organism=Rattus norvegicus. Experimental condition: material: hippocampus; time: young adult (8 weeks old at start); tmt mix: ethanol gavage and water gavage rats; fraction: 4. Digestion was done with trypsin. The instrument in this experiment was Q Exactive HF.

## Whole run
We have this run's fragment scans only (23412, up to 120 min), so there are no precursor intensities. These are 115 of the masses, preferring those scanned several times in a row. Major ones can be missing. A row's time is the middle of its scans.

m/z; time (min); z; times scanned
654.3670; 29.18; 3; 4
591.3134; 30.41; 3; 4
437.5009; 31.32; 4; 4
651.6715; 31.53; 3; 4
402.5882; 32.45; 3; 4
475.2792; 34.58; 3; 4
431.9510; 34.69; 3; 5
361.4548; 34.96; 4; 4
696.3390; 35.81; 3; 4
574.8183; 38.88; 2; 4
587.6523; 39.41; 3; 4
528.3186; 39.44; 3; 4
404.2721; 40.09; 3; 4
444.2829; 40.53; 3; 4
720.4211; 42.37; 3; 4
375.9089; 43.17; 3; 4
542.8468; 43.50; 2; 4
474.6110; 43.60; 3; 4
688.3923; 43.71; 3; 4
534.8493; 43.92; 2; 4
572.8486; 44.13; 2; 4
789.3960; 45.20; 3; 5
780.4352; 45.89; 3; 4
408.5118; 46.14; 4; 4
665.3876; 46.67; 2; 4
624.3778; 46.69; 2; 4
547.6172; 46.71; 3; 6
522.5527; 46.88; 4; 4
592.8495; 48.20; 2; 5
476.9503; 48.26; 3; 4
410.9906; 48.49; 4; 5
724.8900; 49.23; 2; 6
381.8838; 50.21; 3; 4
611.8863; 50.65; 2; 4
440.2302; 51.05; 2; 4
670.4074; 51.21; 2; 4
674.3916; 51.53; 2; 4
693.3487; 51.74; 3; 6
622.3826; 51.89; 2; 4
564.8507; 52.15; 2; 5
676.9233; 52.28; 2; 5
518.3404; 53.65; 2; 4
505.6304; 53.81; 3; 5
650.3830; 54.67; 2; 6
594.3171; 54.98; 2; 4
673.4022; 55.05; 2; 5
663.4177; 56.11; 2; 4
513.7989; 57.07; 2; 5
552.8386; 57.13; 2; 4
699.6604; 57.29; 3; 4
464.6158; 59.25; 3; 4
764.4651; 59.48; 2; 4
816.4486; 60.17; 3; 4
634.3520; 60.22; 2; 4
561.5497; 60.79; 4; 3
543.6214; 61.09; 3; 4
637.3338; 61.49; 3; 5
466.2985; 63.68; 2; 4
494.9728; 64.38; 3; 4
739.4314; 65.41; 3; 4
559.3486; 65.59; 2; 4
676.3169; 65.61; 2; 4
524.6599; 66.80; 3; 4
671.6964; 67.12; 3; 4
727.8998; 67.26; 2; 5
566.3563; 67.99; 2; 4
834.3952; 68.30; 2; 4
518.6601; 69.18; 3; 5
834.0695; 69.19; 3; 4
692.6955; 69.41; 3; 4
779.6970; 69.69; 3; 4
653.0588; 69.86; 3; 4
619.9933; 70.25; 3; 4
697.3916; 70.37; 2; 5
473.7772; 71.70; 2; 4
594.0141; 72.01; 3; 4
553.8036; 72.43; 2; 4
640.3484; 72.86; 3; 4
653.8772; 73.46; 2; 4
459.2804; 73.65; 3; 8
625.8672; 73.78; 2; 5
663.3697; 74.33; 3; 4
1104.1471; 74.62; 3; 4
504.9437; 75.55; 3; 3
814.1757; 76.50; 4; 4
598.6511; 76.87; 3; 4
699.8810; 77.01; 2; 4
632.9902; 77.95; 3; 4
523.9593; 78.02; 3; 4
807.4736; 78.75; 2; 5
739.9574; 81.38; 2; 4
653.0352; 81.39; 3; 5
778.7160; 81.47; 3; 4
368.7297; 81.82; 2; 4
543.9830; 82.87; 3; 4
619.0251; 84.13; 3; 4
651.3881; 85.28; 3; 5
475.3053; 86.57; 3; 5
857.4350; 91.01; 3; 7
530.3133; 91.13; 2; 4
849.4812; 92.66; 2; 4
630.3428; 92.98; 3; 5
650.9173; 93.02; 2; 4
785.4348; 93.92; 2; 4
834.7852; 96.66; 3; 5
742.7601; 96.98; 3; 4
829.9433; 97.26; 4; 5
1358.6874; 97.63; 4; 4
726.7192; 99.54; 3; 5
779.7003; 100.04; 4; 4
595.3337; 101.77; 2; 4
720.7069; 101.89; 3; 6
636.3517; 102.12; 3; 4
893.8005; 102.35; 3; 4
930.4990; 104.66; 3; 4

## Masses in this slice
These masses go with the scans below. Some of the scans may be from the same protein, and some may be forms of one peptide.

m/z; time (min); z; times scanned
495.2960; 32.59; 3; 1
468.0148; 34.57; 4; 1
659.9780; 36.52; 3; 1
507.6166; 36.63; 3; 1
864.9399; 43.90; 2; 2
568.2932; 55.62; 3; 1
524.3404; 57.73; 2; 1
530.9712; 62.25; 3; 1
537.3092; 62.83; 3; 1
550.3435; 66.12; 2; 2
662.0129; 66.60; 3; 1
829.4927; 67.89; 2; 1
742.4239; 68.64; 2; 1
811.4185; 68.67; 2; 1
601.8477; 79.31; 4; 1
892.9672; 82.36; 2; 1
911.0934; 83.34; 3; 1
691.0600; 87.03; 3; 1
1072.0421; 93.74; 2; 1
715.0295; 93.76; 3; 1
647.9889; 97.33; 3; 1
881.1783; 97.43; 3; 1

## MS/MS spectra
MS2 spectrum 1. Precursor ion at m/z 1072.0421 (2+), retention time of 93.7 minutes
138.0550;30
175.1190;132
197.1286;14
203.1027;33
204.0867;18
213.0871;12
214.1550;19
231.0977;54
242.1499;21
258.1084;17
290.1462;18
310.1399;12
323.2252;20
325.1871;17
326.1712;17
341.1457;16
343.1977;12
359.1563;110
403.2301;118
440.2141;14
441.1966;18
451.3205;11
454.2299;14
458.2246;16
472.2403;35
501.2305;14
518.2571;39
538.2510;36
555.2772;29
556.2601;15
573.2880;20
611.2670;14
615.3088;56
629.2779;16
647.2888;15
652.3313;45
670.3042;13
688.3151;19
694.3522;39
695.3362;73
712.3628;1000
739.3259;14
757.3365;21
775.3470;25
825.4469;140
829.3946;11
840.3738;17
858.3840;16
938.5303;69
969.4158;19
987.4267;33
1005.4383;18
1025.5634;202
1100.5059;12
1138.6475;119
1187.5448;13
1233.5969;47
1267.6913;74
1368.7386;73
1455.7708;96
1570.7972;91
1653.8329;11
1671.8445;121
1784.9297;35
Putative peptide: TEQLTDSTEISLLPPDIDR, 99%
Fragment matches: 175.1190 y1; 203.1027 a2; 213.0871 b2-H2O; 214.1550 int QL-CO; 231.0977 b2; 242.1499 int QL; 258.1084 int EQ; 290.1462 y2; 310.1399 int PPD; 325.1871 int QLT-H2O; 326.1712 int PDI; 341.1457 b3-H2O; 343.1977 int QLT; 359.1563 b3; 403.2301 y3; 441.1966 int PDID; 454.2299 b4-H2O; 458.2246 int QLTD; 472.2403 b4; 501.2305 y4-NH3; 518.2571 y4; 538.2510 int PPDID; 555.2772 b5-H2O; 556.2601 b5-NH3; 573.2880 b5; 615.3088 y5; 670.3042 b6-H2O; 688.3151 b6; 694.3522 y6-H2O; 695.3362 y6-NH3; 712.3628 y6; 757.3365 b7-H2O; 775.3470 b7; 825.4469 y7; 858.3840 b8-H2O; 938.5303 y8; 987.4267 b9-H2O; 1005.4383 b9; 1025.5634 y9; 1100.5059 b10-H2O; 1138.6475 y10; 1187.5448 b11-H2O; 1267.6913 y11; 1368.7386 y12; 1455.7708 y13; 1570.7972 y14; 1653.8329 y15-H2O; 1671.8445 y15; 1784.9297 y16

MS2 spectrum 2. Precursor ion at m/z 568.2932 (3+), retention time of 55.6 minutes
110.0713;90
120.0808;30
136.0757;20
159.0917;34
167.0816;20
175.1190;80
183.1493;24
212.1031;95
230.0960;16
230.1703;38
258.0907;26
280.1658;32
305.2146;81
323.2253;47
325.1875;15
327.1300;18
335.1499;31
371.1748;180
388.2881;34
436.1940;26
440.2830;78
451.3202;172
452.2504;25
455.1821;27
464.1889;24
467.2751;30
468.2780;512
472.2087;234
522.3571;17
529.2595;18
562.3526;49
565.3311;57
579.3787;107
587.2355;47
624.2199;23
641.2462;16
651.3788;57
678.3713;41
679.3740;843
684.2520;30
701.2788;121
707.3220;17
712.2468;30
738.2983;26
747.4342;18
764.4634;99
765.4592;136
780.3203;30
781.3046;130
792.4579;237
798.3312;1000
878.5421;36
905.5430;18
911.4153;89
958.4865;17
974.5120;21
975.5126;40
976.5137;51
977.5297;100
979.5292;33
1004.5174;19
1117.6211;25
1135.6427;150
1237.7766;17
Putative peptide: (+304.21)-YPNILPNDHC(+57.02)R, 99%
Fragment matches: 110.0713 imm. H; 136.0757 imm. Y; 175.1190 y1; 212.1031 int PN; 305.2146 whole tag; 325.1875 int PNI; 327.1300 int PND; 335.1499 y2; 440.2830 a1; 455.1821 y3-NH3; 464.1889 int PNDH; 468.2780 b1; 472.2087 y3; 565.3311 b2; 587.2355 y4; 624.2199 int PNDHC(+57.02); 651.3788 a3; 679.3740 b3; 684.2520 y5-NH3; 701.2788 y5; 764.4634 a4; 780.3203 y6-H2O; 781.3046 y6-NH3; 792.4579 b4; 798.3312 y6; 905.5430 b5; 911.4153 y7

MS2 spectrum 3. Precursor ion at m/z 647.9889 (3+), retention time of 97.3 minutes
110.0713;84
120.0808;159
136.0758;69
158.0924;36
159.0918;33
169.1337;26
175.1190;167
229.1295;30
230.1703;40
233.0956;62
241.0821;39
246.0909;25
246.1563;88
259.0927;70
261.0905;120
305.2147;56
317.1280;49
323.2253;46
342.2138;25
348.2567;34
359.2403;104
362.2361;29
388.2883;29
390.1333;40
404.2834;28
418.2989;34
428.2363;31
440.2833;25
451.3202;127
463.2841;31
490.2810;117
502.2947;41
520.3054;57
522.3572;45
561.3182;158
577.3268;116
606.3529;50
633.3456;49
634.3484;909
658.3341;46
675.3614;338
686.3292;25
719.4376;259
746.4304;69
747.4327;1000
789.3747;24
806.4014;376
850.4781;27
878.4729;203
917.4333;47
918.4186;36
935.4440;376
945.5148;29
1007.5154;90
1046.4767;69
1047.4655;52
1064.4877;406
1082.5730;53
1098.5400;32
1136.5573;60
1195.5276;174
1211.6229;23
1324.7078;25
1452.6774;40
Putative peptide: (+304.21)-GTGGGLMEEMNAMLAR, 99%
Fragment matches: 158.0924 y1-NH3; 175.1190 y1; 229.1295 y2-NH3; 233.0956 int ME-CO; 241.0821 int EE-H2O; 246.0909 int MN; 246.1563 y2; 259.0927 int EE; 261.0905 int ME; 305.2147 whole tag; 317.1280 int MNA; 342.2138 y3-NH3; 359.2403 y3; 362.2361 b1; 390.1333 int MEE; 463.2841 b2; 490.2810 y4; 502.2947 b3-H2O; 520.3054 b3; 561.3182 y5; 577.3268 b4; 606.3529 a5; 634.3484 b5; 658.3341 y6-NH3; 675.3614 y6; 719.4376 a6; 747.4327 b6; 789.3747 y7-NH3; 806.4014 y7; 850.4781 a7; 878.4729 b7; 917.4333 y8-H2O; 918.4186 y8-NH3; 935.4440 y8; 1007.5154 b8; 1046.4767 y9-H2O; 1047.4655 y9-NH3; 1064.4877 y9; 1136.5573 b9; 1195.5276 y10; 1452.6774 b12

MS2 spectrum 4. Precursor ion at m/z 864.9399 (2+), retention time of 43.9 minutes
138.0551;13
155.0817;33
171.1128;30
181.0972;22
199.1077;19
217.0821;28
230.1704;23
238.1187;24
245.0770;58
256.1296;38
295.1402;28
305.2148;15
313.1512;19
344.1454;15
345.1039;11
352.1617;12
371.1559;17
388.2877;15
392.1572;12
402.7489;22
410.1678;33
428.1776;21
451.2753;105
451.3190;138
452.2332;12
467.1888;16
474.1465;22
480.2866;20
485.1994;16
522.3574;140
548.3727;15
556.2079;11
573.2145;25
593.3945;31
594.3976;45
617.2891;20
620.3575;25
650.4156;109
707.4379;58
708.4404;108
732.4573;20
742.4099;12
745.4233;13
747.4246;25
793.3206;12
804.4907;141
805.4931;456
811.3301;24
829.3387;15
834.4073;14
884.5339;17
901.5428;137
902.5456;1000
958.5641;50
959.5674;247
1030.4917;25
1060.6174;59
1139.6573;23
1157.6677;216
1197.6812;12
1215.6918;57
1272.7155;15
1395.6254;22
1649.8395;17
Putative peptide: DEVDGGPTGPPGGAAK(+304.21), 99%
Fragment matches: 217.0821 a2; 238.1187 int GPT-H2O; 245.0770 b2; 256.1296 int GPT; 305.2148 whole tag; 313.1512 int GGPT; 344.1454 b3; 451.3190 y1; 522.3574 y2; 573.2145 b6; 593.3945 y3; 650.4156 y4; 707.4379 y5; 804.4907 y6; 901.5428 y7; 958.5641 y8

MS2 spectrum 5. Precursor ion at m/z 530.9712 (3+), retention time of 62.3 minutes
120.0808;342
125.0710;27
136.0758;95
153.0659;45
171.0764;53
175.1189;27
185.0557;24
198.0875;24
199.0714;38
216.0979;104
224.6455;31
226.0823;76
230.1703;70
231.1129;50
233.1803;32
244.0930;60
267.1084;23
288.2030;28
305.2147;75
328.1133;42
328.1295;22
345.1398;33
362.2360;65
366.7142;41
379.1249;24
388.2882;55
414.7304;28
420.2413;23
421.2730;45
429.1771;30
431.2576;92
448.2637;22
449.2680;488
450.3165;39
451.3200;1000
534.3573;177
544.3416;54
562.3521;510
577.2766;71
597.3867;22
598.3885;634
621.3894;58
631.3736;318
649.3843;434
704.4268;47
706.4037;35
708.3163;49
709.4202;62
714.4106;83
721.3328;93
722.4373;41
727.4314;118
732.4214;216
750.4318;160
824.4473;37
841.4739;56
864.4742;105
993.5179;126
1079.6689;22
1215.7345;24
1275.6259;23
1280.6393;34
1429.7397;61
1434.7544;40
Putative peptide: (+304.21)-GSLSTNEFK(+304.21), 99%
Fragment matches: 120.0808 imm. F; 198.0875 int TN-H2O; 216.0979 int TN; 226.0823 int NE-H2O; 244.0930 int NE; 305.2147 whole tag; 345.1398 int TNE; 362.2360 b1; 421.2730 a2; 431.2576 b2-H2O; 449.2680 b2; 451.3200 y1; 534.3573 a3; 544.3416 b3-H2O; 562.3521 b3; 598.3885 y2; 621.3894 a4; 631.3736 b4-H2O; 649.3843 b4; 709.4202 y3-H2O; 722.4373 a5; 727.4314 y3; 732.4214 b5-H2O; 750.4318 b5; 824.4473 y4-NH3; 841.4739 y4; 864.4742 b6; 993.5179 b7

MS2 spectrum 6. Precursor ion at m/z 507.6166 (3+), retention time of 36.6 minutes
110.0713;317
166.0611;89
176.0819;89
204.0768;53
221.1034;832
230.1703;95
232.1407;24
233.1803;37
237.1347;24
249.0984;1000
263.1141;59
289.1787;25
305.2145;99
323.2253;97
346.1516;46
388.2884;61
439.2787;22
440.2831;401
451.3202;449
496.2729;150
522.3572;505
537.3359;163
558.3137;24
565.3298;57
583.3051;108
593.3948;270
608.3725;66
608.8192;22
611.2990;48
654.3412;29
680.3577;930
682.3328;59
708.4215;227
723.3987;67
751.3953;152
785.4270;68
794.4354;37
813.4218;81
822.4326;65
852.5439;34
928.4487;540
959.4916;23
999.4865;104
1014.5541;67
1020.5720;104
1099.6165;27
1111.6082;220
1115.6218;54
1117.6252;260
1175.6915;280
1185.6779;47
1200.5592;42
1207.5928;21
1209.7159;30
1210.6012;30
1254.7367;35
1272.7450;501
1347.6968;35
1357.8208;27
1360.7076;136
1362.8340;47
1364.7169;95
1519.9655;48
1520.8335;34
Putative peptide: (+304.21)-E(-18.01)HPYDAAK(+304.21), 85%
Fragment matches: 110.0713 imm. H; 305.2145 whole tag; 451.3202 y1; 522.3572 y2; 593.3948 y3; 708.4215 y4; 785.4270 a4; 813.4218 b4; 928.4487 b5; 999.4865 b6; 1520.8335 parent

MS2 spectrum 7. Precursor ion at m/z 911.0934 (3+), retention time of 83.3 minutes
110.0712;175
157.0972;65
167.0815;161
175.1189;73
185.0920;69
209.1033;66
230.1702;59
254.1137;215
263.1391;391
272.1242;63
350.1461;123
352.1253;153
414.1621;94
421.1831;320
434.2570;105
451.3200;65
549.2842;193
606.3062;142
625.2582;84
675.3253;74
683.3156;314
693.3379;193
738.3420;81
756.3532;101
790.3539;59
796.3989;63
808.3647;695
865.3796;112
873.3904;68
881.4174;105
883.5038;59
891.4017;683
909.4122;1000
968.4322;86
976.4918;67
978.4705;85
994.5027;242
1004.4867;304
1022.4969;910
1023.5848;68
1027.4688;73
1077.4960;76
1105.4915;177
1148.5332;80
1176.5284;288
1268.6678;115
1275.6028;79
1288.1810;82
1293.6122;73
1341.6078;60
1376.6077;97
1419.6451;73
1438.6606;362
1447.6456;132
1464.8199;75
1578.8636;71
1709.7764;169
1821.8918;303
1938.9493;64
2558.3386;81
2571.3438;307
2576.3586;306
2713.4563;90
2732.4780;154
Putative peptide: (+304.21)-EN(+0.98)GSDTLPSSPGSGDQTLPDHAPF, 99%
Fragment matches: 110.0712 imm. H; 157.0972 int PS-CO; 167.0815 int PS-H2O; 185.0920 int PS; 209.1033 int HA; 254.1137 int PSS-H2O; 263.1391 y2; 272.1242 int PSS; 350.1461 int PDH; 414.1621 int PGSGD; 421.1831 int PDHA; 434.2570 b1; 549.2842 b2; 606.3062 b3; 675.3253 b4-H2O; 683.3156 y6; 693.3379 b4; 790.3539 b5-H2O; 796.3989 y7; 808.3647 b5; 881.4174 a6; 891.4017 b6-H2O; 909.4122 b6; 994.5027 a7; 1004.4867 b7-H2O; 1022.4969 b7; 1275.6028 b10-H2O; 1293.6122 b10; 1341.6078 y13; 1438.6606 y14; 1709.7764 y17

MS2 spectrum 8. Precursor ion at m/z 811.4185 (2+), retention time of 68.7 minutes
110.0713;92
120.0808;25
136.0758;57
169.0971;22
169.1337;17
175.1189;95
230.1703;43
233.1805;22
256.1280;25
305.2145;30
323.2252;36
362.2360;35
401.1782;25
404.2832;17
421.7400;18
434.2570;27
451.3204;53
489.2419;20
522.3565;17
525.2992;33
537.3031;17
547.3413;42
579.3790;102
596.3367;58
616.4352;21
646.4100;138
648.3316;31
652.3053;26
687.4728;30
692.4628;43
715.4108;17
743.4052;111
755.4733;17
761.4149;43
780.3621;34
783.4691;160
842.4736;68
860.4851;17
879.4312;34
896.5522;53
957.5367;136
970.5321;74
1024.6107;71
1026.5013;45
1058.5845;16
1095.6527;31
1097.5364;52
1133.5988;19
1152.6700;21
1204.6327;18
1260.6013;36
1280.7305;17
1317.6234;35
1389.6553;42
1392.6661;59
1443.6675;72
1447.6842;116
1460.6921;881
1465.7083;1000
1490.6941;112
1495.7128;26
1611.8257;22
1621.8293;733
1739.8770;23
Putative peptide: (+304.21)-GYAFVQYANER, 99%
Fragment matches: 120.0808 imm. F; 136.0758 imm. Y; 175.1189 y1; 305.2145 whole tag; 362.2360 b1; 401.1782 y3-NH3; 489.2419 y4; 525.2992 b2; 596.3367 b3; 652.3053 y5; 715.4108 a4; 743.4052 b4; 780.3621 y6; 842.4736 b5; 879.4312 y7; 970.5321 b6; 1026.5013 y8; 1097.5364 y9; 1133.5988 b7; 1204.6327 b8; 1260.6013 y10; 1621.8293 parent

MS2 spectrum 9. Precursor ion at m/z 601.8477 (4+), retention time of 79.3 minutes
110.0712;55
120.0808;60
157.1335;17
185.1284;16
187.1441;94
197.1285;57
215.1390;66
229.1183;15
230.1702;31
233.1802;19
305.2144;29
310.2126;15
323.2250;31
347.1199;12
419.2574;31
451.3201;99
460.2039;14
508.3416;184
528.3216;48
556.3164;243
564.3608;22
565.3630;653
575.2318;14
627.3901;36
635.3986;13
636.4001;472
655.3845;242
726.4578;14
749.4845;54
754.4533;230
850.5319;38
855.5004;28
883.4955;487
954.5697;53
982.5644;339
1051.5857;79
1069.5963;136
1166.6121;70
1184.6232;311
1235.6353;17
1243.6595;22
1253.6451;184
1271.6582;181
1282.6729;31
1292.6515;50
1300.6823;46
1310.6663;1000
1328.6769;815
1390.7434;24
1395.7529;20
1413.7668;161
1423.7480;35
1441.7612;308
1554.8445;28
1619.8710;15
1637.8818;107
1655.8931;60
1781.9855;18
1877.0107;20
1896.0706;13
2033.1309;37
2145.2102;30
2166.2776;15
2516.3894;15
Putative peptide: (+304.21)-NHVVEVSDSGLITIAGGK(+304.21), 99%
Fragment matches: 110.0712 imm. H; 157.1335 int IA-CO; 185.1284 int IA; 187.1441 int IT-CO; 197.1285 int IT-H2O; 215.1390 int IT; 229.1183 int VE; 305.2144 whole tag; 347.1199 int SDSG; 419.2574 b1; 451.3201 y1; 508.3416 y2; 528.3216 a2; 556.3164 b2; 565.3630 y3; 627.3901 a3; 636.4001 y4; 655.3845 b3; 726.4578 a4; 749.4845 y5; 754.4533 b4; 850.5319 y6; 855.5004 a5; 883.4955 b5; 954.5697 a6; 982.5644 b6; 1051.5857 b7-H2O; 1069.5963 b7; 1166.6121 b8-H2O; 1184.6232 b8; 1243.6595 a9; 1253.6451 b9-H2O; 1271.6582 b9; 1300.6823 a10; 1310.6663 b10-H2O; 1328.6769 b10; 1413.7668 a11; 1423.7480 b11-H2O; 1441.7612 b11; 1554.8445 b12; 1637.8818 b13-H2O; 1655.8931 b13

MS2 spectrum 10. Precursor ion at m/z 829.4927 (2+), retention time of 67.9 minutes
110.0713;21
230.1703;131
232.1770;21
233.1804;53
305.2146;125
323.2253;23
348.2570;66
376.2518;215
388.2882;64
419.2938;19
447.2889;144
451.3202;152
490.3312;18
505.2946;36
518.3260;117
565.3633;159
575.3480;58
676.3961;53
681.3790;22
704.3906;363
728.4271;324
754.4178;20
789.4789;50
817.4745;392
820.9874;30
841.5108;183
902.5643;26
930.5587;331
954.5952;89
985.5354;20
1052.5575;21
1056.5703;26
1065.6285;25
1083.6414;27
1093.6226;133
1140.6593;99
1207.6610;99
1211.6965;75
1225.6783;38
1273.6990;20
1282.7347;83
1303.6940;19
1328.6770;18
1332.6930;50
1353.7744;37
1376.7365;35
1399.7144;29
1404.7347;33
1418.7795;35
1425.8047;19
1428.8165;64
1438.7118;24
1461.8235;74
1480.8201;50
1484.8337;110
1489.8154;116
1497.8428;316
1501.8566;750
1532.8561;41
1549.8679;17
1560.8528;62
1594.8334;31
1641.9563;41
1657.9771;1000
Putative peptide: (+304.21)-AAAGEIIYNK(+304.21), 99%
Fragment matches: 305.2146 whole tag; 348.2570 a1; 376.2518 b1; 419.2938 a2; 447.2889 b2; 451.3202 y1; 490.3312 a3; 518.3260 b3; 565.3633 y2; 575.3480 b4; 676.3961 a5; 704.3906 b5; 728.4271 y3; 789.4789 a6; 817.4745 b6; 820.9874 parent-NH3^2; 841.5108 y4; 902.5643 a7; 930.5587 b7; 954.5952 y5; 1065.6285 y6-H2O; 1083.6414 y6; 1093.6226 b8; 1140.6593 y7; 1207.6610 b9; 1211.6965 y8; 1282.7347 y9; 1657.9771 parent

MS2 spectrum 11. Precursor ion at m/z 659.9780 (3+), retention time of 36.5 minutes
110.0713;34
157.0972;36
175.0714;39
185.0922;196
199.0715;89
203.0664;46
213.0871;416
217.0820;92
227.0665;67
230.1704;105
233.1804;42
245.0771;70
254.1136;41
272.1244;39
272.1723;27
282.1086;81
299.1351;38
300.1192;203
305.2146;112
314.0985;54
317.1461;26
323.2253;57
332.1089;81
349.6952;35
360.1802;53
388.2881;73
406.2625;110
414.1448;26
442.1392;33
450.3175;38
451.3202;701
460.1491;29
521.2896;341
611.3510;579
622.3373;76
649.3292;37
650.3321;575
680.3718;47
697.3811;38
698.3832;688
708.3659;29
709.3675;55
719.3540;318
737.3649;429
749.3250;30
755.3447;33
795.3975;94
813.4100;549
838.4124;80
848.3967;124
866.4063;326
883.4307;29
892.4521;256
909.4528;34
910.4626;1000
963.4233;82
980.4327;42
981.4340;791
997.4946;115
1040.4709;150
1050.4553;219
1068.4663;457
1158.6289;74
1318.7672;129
Putative peptide: (+304.21)-TDESEDSPDSC(+57.02)K(+304.21), 99%
Fragment matches: 157.0972 int SP-CO; 175.0714 int DS-CO; 185.0922 int SP; 199.0715 int ES-H2O; 203.0664 int DS; 213.0871 int PD; 217.0820 int ES; 227.0665 int DE-H2O; 245.0771 int DE; 282.1086 int DSP-H2O; 300.1192 int DSP; 305.2146 whole tag; 314.0985 int DES-H2O; 332.1089 int DES; 349.6952 y3^2; 406.2625 b1; 451.3202 y1; 460.1491 int PDSC(+57.02); 521.2896 b2; 611.3510 y2; 622.3373 a3; 650.3321 b3; 680.3718 y3-H2O; 698.3832 y3; 709.3675 a4; 719.3540 b4-H2O; 737.3649 b4; 795.3975 y4-H2O; 813.4100 y4; 838.4124 a5; 848.3967 b5-H2O; 866.4063 b5; 892.4521 y5-H2O; 910.4626 y5; 963.4233 b6-H2O; 981.4340 b6; 997.4946 y6; 1040.4709 a7; 1050.4553 b7-H2O; 1068.4663 b7

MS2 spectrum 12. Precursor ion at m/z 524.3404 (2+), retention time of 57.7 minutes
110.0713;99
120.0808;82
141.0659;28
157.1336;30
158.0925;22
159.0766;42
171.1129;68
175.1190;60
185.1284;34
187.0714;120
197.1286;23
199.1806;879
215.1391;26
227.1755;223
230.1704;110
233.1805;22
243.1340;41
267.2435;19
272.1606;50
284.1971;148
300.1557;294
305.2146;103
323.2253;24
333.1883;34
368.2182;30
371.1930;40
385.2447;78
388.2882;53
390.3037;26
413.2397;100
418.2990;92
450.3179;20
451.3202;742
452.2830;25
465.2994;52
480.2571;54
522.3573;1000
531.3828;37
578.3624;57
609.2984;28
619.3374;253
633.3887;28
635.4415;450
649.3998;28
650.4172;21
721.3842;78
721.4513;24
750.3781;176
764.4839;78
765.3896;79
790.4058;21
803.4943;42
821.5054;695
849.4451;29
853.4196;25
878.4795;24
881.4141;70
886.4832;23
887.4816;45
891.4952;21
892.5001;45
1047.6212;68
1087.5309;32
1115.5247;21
Putative peptide: LIGELAK(+304.21), 95%
Fragment matches: 157.1336 int LA-CO; 159.0766 int GE-CO; 171.1129 int IG; 185.1284 int LA; 187.0714 int GE; 199.1806 a2; 215.1391 int EL-CO; 227.1755 b2; 243.1340 int EL; 284.1971 b3; 300.1557 int IGE; 305.2146 whole tag; 371.1930 int GELA; 385.2447 a4; 413.2397 b4; 451.3202 y1; 522.3573 y2; 635.4415 y3; 764.4839 y4; 803.4943 y5-H2O; 821.5054 y5

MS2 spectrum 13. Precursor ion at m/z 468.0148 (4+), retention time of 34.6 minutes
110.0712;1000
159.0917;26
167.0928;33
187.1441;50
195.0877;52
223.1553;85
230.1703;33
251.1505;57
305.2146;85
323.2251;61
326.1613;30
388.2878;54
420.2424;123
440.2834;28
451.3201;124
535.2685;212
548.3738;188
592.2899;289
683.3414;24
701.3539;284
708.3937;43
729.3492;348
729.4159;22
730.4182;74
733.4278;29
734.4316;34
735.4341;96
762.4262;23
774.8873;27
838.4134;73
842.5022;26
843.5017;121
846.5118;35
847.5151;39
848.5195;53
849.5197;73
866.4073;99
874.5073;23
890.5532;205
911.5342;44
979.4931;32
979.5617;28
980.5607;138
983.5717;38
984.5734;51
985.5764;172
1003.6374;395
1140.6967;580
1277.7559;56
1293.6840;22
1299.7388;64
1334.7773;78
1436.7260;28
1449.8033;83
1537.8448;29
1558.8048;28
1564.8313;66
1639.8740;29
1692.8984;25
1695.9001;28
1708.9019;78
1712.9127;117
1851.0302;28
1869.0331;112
Putative peptide: (+304.21)-DDGHHIWRPK(+304.21), 99%
Fragment matches: 110.0712 imm. H; 159.0917 imm. W; 167.0928 int GH-CO; 195.0877 int GH; 223.1553 int HI-CO; 251.1505 int HI; 305.2146 whole tag; 420.2424 b1; 451.3201 y1; 535.2685 b2; 548.3738 y2; 592.2899 b3; 701.3539 b9-NH3^2; 729.3492 b4; 838.4134 a5; 866.4073 b5; 890.5532 y4; 979.4931 b6; 1003.6374 y5; 1140.6967 y6; 1277.7559 y7; 1334.7773 y8; 1449.8033 y9; 1869.0331 parent

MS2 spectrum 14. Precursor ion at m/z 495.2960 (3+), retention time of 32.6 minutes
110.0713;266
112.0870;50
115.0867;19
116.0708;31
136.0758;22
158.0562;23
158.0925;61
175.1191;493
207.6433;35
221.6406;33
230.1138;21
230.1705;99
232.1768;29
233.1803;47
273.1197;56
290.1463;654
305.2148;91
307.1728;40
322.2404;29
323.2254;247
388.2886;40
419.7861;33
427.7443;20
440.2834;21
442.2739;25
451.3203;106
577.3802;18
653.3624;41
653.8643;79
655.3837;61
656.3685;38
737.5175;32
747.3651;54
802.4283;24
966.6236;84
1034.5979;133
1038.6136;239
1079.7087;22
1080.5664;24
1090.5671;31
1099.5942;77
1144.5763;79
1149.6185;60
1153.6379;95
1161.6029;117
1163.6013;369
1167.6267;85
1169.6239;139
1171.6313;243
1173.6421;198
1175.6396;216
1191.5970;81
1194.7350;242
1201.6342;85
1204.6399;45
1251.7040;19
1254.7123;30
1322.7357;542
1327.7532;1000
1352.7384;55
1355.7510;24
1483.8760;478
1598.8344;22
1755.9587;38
Putative peptide: (+304.21)-K(+304.21)TQLDDR, 50%; alternatively (+304.21)-K(+304.21)TQIDDR, 50%
Fragment matches (top candidate): 112.0870 imm. R-NH3; 158.0925 y1-NH3; 175.1191 y1; 273.1197 y2-NH3; 290.1463 y2; 305.2148 whole tag; 419.7861 b2^2; 655.3837 b6^2; 737.5175 b1; 747.3651 y6; 966.6236 b3; 1079.7087 b4; 1194.7350 b5; 1483.8760 parent

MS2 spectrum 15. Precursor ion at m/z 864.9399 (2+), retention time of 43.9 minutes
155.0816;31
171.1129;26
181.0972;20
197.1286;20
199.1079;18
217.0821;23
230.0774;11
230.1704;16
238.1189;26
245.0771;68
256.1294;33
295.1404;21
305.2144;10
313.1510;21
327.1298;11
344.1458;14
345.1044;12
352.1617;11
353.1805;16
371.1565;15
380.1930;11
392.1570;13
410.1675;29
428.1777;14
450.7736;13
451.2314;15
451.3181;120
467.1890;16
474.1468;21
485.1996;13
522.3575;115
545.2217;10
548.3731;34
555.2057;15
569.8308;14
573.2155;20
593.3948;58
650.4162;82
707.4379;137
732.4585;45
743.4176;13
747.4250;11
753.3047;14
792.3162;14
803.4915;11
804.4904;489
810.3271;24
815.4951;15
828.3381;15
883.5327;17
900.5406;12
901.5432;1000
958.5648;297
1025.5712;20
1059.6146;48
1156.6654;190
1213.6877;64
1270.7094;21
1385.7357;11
Same precursor as scan 4 and at about the same time. Recurring here: scan 4's y1, y2, y3, y4, y5, y6, y7 and y8.
Putative peptide: DEVDGGPTGPPGGAAK(+304.21), 99%
Fragment matches: 155.0816 int GP; 171.1129 int PT-CO; 181.0972 int PT-H2O; 199.1079 int PT; 217.0821 a2; 230.0774 int DGG; 238.1189 int GPT-H2O; 245.0771 b2; 256.1294 int GPT; 305.2144 whole tag; 313.1510 int GGPT; 327.1298 int DGGP; 344.1458 b3; 353.1805 int PTGP; 380.1930 int PPGGA; 451.2314 int PPGGAA; 451.3181 y1; 522.3575 y2; 545.2217 a6; 555.2057 b6-H2O; 569.8308 y10-H2O^2; 573.2155 b6; 593.3948 y3; 650.4162 y4; 707.4379 y5; 753.3047 b8-H2O; 804.4904 y6; 810.3271 b9-H2O; 828.3381 b9; 901.5432 y7; 958.5648 y8; 1059.6146 y9; 1156.6654 y10; 1213.6877 y11; 1270.7094 y12; 1385.7357 y13

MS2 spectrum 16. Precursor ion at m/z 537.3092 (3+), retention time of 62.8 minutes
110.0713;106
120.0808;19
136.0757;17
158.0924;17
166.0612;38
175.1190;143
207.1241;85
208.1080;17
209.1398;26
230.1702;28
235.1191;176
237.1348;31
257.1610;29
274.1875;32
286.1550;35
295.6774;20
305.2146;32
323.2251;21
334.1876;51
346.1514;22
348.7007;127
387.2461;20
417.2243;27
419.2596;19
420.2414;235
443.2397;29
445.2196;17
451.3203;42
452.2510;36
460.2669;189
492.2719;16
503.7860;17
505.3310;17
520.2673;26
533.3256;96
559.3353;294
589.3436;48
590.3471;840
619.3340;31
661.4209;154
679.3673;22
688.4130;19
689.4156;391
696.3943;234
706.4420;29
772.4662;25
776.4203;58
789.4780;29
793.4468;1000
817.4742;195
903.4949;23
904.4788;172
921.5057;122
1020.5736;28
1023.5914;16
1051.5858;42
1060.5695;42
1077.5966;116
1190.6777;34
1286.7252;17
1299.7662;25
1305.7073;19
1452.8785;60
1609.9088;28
Putative peptide: (+304.21)-DIGVQPHVWVR, 99%
Fragment matches: 110.0713 imm. H; 158.0924 y1-NH3; 175.1190 y1; 207.1241 int PH-CO; 209.1398 int HV-CO; 235.1191 int PH; 237.1348 int HV; 257.1610 y2-NH3; 274.1875 y2; 286.1550 int VW; 305.2146 whole tag; 334.1876 int PHV; 348.7007 y5^2; 420.2414 b1; 443.2397 y3-NH3; 460.2669 y3; 505.3310 a2; 520.2673 int PHVW; 533.3256 b2; 559.3353 y4; 590.3471 b3; 619.3340 int PHVWV; 661.4209 a4; 679.3673 y5-NH3; 689.4156 b4; 696.3943 y5; 776.4203 y6-NH3; 789.4780 a5; 793.4468 y6; 817.4742 b5; 904.4788 y7-NH3; 921.5057 y7; 1020.5736 y8; 1023.5914 a7; 1051.5858 b7; 1060.5695 y9-NH3; 1077.5966 y9; 1190.6777 y10; 1609.9088 parent

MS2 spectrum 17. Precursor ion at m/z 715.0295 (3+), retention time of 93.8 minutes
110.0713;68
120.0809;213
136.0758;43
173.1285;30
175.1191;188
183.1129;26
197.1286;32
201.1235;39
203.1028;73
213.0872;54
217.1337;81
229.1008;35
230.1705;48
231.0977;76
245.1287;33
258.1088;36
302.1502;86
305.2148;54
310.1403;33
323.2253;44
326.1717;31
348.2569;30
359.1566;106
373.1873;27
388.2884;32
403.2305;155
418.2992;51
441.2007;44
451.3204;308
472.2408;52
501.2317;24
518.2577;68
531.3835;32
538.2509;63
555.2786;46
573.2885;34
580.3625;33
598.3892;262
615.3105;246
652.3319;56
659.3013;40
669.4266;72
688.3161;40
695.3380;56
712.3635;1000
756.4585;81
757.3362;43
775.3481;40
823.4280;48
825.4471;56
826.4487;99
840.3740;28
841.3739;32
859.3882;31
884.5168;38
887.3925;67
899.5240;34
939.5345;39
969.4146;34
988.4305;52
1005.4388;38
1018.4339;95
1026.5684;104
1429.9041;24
Same neutral mass as scan 1, in a different charge state and at about the same time. The peaks in common include that scan's b7, b9, y1, y3, y4, y5, y6 and y7.
Putative peptide: TEQLTDSTEISLLPPDIDR, 99%
Fragment matches: 173.1285 int IS-CO; 175.1191 y1; 183.1129 int IS-H2O; 201.1235 int IS; 203.1028 a2; 213.0872 b2-H2O; 231.0977 b2; 258.1088 int EQ; 310.1403 int PPD; 326.1717 int PDI; 359.1566 b3; 403.2305 y3; 441.2007 int PDID; 472.2408 b4; 501.2317 y4-NH3; 518.2577 y4; 538.2509 int PPDID; 555.2786 b5-H2O; 573.2885 b5; 615.3105 y5; 688.3161 b6; 695.3380 y6-NH3; 712.3635 y6; 757.3362 b7-H2O; 775.3481 b7; 825.4471 y7; 1005.4388 b9

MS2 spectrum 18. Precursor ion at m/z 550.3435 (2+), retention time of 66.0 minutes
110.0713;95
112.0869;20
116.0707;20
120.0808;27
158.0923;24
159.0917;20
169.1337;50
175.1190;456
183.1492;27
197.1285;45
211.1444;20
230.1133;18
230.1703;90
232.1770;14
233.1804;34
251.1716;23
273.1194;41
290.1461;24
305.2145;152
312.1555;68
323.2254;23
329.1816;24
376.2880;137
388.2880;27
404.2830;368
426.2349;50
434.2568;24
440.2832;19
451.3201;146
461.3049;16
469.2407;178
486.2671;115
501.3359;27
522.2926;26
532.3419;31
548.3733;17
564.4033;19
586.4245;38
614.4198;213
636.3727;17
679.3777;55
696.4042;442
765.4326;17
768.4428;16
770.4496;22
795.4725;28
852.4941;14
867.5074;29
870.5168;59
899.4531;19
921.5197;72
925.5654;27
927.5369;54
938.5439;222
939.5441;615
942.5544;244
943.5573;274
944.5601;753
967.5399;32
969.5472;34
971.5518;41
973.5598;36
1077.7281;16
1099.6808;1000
Putative peptide: (+304.21)-VPIPVDR, 98%
Fragment matches: 112.0869 imm. R-NH3; 158.0923 y1-NH3; 175.1190 y1; 273.1194 y2-NH3; 290.1461 y2; 305.2145 whole tag; 312.1555 int PVD; 376.2880 a1; 404.2830 b1; 469.2407 y4-NH3; 486.2671 y4; 501.3359 b2; 522.2926 int PIPVD; 586.4245 a3; 614.4198 b3; 679.3777 y6-NH3; 696.4042 y6; 925.5654 b6; 1099.6808 parent

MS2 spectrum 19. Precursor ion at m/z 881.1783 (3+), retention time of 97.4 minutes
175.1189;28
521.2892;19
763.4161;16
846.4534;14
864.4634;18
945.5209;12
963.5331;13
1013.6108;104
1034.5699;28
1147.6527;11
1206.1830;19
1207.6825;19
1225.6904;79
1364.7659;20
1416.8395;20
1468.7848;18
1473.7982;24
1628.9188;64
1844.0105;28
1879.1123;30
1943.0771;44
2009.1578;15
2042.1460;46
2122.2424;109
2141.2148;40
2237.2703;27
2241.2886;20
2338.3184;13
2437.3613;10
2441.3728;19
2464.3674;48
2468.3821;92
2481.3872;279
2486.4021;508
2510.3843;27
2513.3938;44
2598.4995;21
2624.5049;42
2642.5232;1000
Putative peptide: (+304.21)-TDLETVALIRPDGSAVVVVLNR, 99%
Fragment matches: 175.1189 y1; 521.2892 b2; 763.4161 b4; 846.4534 b5-H2O; 864.4634 b5; 945.5209 b6-H2O; 963.5331 b6; 1013.6108 y10; 1034.5699 b7; 1147.6527 b8; 1207.6825 y12-H2O; 1225.6904 y12; 1364.7659 y13-NH3; 1416.8395 b10; 1628.9188 b12; 1844.0105 b15; 1879.1123 y18; 1943.0771 b16; 2042.1460 b17; 2141.2148 b18

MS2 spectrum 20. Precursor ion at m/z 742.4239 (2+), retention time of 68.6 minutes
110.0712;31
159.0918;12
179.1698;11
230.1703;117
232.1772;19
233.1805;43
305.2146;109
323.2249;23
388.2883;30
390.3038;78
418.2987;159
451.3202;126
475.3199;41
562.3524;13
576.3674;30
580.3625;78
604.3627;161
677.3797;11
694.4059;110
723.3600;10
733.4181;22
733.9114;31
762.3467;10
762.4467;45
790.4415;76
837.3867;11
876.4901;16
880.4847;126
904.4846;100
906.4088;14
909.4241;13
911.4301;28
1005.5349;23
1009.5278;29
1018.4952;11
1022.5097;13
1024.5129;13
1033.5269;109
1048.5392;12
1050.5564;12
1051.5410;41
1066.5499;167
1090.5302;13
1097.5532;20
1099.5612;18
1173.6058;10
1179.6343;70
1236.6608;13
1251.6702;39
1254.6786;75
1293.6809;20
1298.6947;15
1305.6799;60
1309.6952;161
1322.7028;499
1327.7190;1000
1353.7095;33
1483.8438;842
Putative peptide: (+304.21)-LGEWNEK(+304.21), 99%
Fragment matches: 159.0918 imm. W; 305.2146 whole tag; 390.3038 a1; 418.2987 b1; 451.3202 y1; 475.3199 b2; 562.3524 y2-H2O; 576.3674 a3; 580.3625 y2; 604.3627 b3; 677.3797 y3-NH3; 694.4059 y3; 733.4181 parent-H2O^2; 733.9114 parent-NH3^2; 762.4467 a4; 790.4415 b4; 876.4901 a5; 880.4847 y4; 904.4846 b5; 1005.5349 a6; 1009.5278 y5; 1033.5269 b6; 1048.5392 y6-H2O; 1066.5499 y6; 1483.8438 parent

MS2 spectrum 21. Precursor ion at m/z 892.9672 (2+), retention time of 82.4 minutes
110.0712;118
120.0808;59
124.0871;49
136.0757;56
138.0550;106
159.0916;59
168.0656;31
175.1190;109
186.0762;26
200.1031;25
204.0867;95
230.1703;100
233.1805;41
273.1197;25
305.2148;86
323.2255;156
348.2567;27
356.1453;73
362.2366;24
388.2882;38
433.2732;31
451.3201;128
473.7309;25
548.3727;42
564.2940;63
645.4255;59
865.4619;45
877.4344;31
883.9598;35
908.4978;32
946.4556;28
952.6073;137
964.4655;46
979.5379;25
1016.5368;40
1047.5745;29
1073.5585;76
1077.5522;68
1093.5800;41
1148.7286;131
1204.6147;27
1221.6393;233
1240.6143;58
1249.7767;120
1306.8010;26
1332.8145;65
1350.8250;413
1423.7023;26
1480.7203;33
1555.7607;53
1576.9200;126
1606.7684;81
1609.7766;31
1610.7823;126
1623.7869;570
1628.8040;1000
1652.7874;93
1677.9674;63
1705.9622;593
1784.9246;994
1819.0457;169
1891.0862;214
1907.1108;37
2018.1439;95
Putative peptide: (+304.21)-GSDQNASLYWLAR, 90%
Fragment matches: 136.0757 imm. Y; 159.0916 imm. W; 175.1190 y1; 305.2148 whole tag; 362.2366 b1; 564.2940 b3; 877.4344 b6; 883.9598 parent-H2O^2; 908.4978 y7; 946.4556 b7-H2O; 964.4655 b7; 979.5379 y8; 1077.5522 b8; 1093.5800 y9; 1204.6147 y10-NH3; 1221.6393 y10; 1240.6143 b9; 1423.7023 y12; 1784.9246 parent

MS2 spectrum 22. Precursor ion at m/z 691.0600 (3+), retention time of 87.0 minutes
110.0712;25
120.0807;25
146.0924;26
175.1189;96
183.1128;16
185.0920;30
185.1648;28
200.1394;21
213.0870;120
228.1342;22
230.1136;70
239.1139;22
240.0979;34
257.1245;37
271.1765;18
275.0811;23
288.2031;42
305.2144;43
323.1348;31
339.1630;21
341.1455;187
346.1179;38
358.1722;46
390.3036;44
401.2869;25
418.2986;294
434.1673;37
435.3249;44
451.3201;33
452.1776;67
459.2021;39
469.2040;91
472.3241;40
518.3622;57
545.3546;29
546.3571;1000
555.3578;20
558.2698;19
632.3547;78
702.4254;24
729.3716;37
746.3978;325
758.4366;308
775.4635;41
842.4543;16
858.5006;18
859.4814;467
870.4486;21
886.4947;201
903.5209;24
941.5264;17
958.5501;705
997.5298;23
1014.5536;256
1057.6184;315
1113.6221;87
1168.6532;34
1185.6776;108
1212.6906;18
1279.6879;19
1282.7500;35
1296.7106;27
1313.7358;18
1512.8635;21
Putative peptide: (+304.21)-LQPDQQVVINC(+57.02)AIIR, 99%
Fragment matches: 175.1189 y1; 185.0920 int PD-CO; 200.1394 int QV-CO; 213.0870 int PD; 228.1342 int QV; 257.1245 int QQ; 271.1765 y2-NH3; 275.0811 int NC(+57.02); 288.2031 y2; 305.2144 whole tag; 341.1455 int QPD; 346.1179 int NC(+57.02)A; 390.3036 a1; 401.2869 y3; 418.2986 b1; 459.2021 int INC(+57.02)A; 469.2040 int QPDQ; 472.3241 y4; 518.3622 a2; 546.3571 b2; 632.3547 y5; 729.3716 y6-NH3; 746.3978 y6; 758.4366 b4; 842.4543 y7-NH3; 858.5006 a5; 859.4814 y7; 886.4947 b5; 941.5264 y8-NH3; 958.5501 y8; 997.5298 b6-NH3; 1014.5536 b6; 1057.6184 y9; 1113.6221 b7; 1168.6532 y10-NH3; 1185.6776 y10; 1212.6906 b8; 1296.7106 y11-NH3; 1313.7358 y11

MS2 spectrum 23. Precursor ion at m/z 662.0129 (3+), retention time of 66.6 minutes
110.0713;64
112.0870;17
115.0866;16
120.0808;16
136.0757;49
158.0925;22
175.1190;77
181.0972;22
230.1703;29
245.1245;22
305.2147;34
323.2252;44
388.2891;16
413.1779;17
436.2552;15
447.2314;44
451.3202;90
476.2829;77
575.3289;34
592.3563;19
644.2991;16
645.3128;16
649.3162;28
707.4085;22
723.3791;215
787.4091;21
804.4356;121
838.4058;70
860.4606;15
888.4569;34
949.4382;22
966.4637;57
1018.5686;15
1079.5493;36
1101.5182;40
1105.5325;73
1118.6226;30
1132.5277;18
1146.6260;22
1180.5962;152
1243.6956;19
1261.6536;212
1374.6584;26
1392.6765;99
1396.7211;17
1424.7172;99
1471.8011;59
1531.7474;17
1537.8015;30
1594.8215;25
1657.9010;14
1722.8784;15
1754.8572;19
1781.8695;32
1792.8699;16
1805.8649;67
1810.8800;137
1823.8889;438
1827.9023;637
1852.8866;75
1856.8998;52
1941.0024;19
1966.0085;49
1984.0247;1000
Putative peptide: (+304.21)-MRPDTLQDYIGQSR, 99%
Fragment matches: 112.0870 imm. R-NH3; 136.0757 imm. Y; 158.0925 y1-NH3; 175.1190 y1; 245.1245 y2-NH3; 305.2147 whole tag; 436.2552 b1; 447.2314 y4; 575.3289 b2-NH3; 592.3563 b2; 723.3791 y6; 787.4091 b4-NH3; 804.4356 b4; 838.4058 y7; 888.4569 b5-NH3; 949.4382 y8-NH3; 966.4637 y8; 1018.5686 b6; 1079.5493 y9; 1146.6260 b7; 1180.5962 y10; 1261.6536 b8; 1374.6584 y12-H2O; 1392.6765 y12; 1396.7211 a9; 1424.7172 b9; 1531.7474 y13-NH3; 1537.8015 b10; 1594.8215 b11; 1722.8784 b12; 1984.0247 parent

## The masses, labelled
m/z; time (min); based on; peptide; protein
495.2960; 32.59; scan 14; (+304.21)-K(+304.21)TQLDDR (I or L uncertain); Stag2
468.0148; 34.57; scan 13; (+304.21)-DDGHHIWRPK(+304.21); Dgka
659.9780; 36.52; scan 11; (+304.21)-TDESEDSPDSC(+57.02)K(+304.21); Adgrb2
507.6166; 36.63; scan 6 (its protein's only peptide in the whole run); (+304.21)-E(-18.01)HPYDAAK(+304.21); Atp6v1f (rests on one peptide)
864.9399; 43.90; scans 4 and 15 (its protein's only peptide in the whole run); DEVDGGPTGPPGGAAK(+304.21); Tmem30a (rests on one peptide)
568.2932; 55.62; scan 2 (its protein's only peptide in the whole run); (+304.21)-YPNILPNDHC(+57.02)R; Ptpre (rests on one peptide)
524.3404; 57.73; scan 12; LIGELAK(+304.21); S100a13
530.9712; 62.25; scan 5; (+304.21)-GSLSTNEFK(+304.21); S100a13
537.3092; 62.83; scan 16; (+304.21)-DIGVQPHVWVR; Dgka
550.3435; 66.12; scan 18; (+304.21)-VPIPVDR; Gpd2
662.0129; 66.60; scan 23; (+304.21)-MRPDTLQDYIGQSR; Wrnip1
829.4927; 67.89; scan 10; (+304.21)-AAAGEIIYNK(+304.21); Adgrb2
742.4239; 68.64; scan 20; (+304.21)-LGEWNEK(+304.21); Tpd52l2
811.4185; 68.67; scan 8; (+304.21)-GYAFVQYANER; Raly
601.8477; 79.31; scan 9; (+304.21)-NHVVEVSDSGLITIAGGK(+304.21); Gpd2
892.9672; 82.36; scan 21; (+304.21)-GSDQNASLYWLAR; Wrnip1
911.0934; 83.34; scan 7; (+304.21)-EN(+0.98)GSDTLPSSPGSGDQTLPDHAPF; Tpd52l2
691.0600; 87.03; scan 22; (+304.21)-LQPDQQVVINC(+57.02)AIIR; Vasp
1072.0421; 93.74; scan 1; TEQLTDSTEISLLPPDIDR; Gpd2
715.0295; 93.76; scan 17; TEQLTDSTEISLLPPDIDR; Gpd2
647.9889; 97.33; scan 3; (+304.21)-GTGGGLMEEMNAMLAR; Vasp
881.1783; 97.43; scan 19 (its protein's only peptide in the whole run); (+304.21)-TDLETVALIRPDGSAVVVVLNR; Gba1 (rests on one peptide)

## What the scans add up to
- Scans 1, 9, 17 and 18: 3 peptides of Glycerol-3-phosphate dehydrogenase, mitochondrial (Gpd2, P35571). These scans cover residues 419-436, 609-627 and 716-722 of its 727 residues.
- Scans 3 and 22: 2 peptides of Vasodilator-stimulated phosphoprotein (Vasp, F7EWC1). These scans cover residues 129-143 and 329-344 of its 451 residues.
- Scans 5 and 12: 2 peptides of S100 calcium binding protein A13 (S100a13, A0ABK0L907). These scans cover residues 31-39 and 79-85 of its 98 residues.
- Scans 7 and 20: 2 peptides of Tumor protein D54 (Tpd52l2, Q6PCT3). These scans cover residues 113-119 and 197-220 of its 220 residues.
- Scans 10 and 11: 2 peptides of Adhesion G protein-coupled receptor B2 (Adgrb2, D3ZN99). These scans cover residues 537-546 and 1215-1226 of its 1560 residues.
- Scans 13 and 16: 2 peptides of Diacylglycerol kinase alpha (Dgka, P51556). These scans cover residues 200-209 and 262-272 of its 727 residues.
- Scans 21 and 23: 2 peptides of ATPase WRNIP1 (Wrnip1, Q8CG07). These scans cover residues 226-239 and 507-519 of its 660 residues.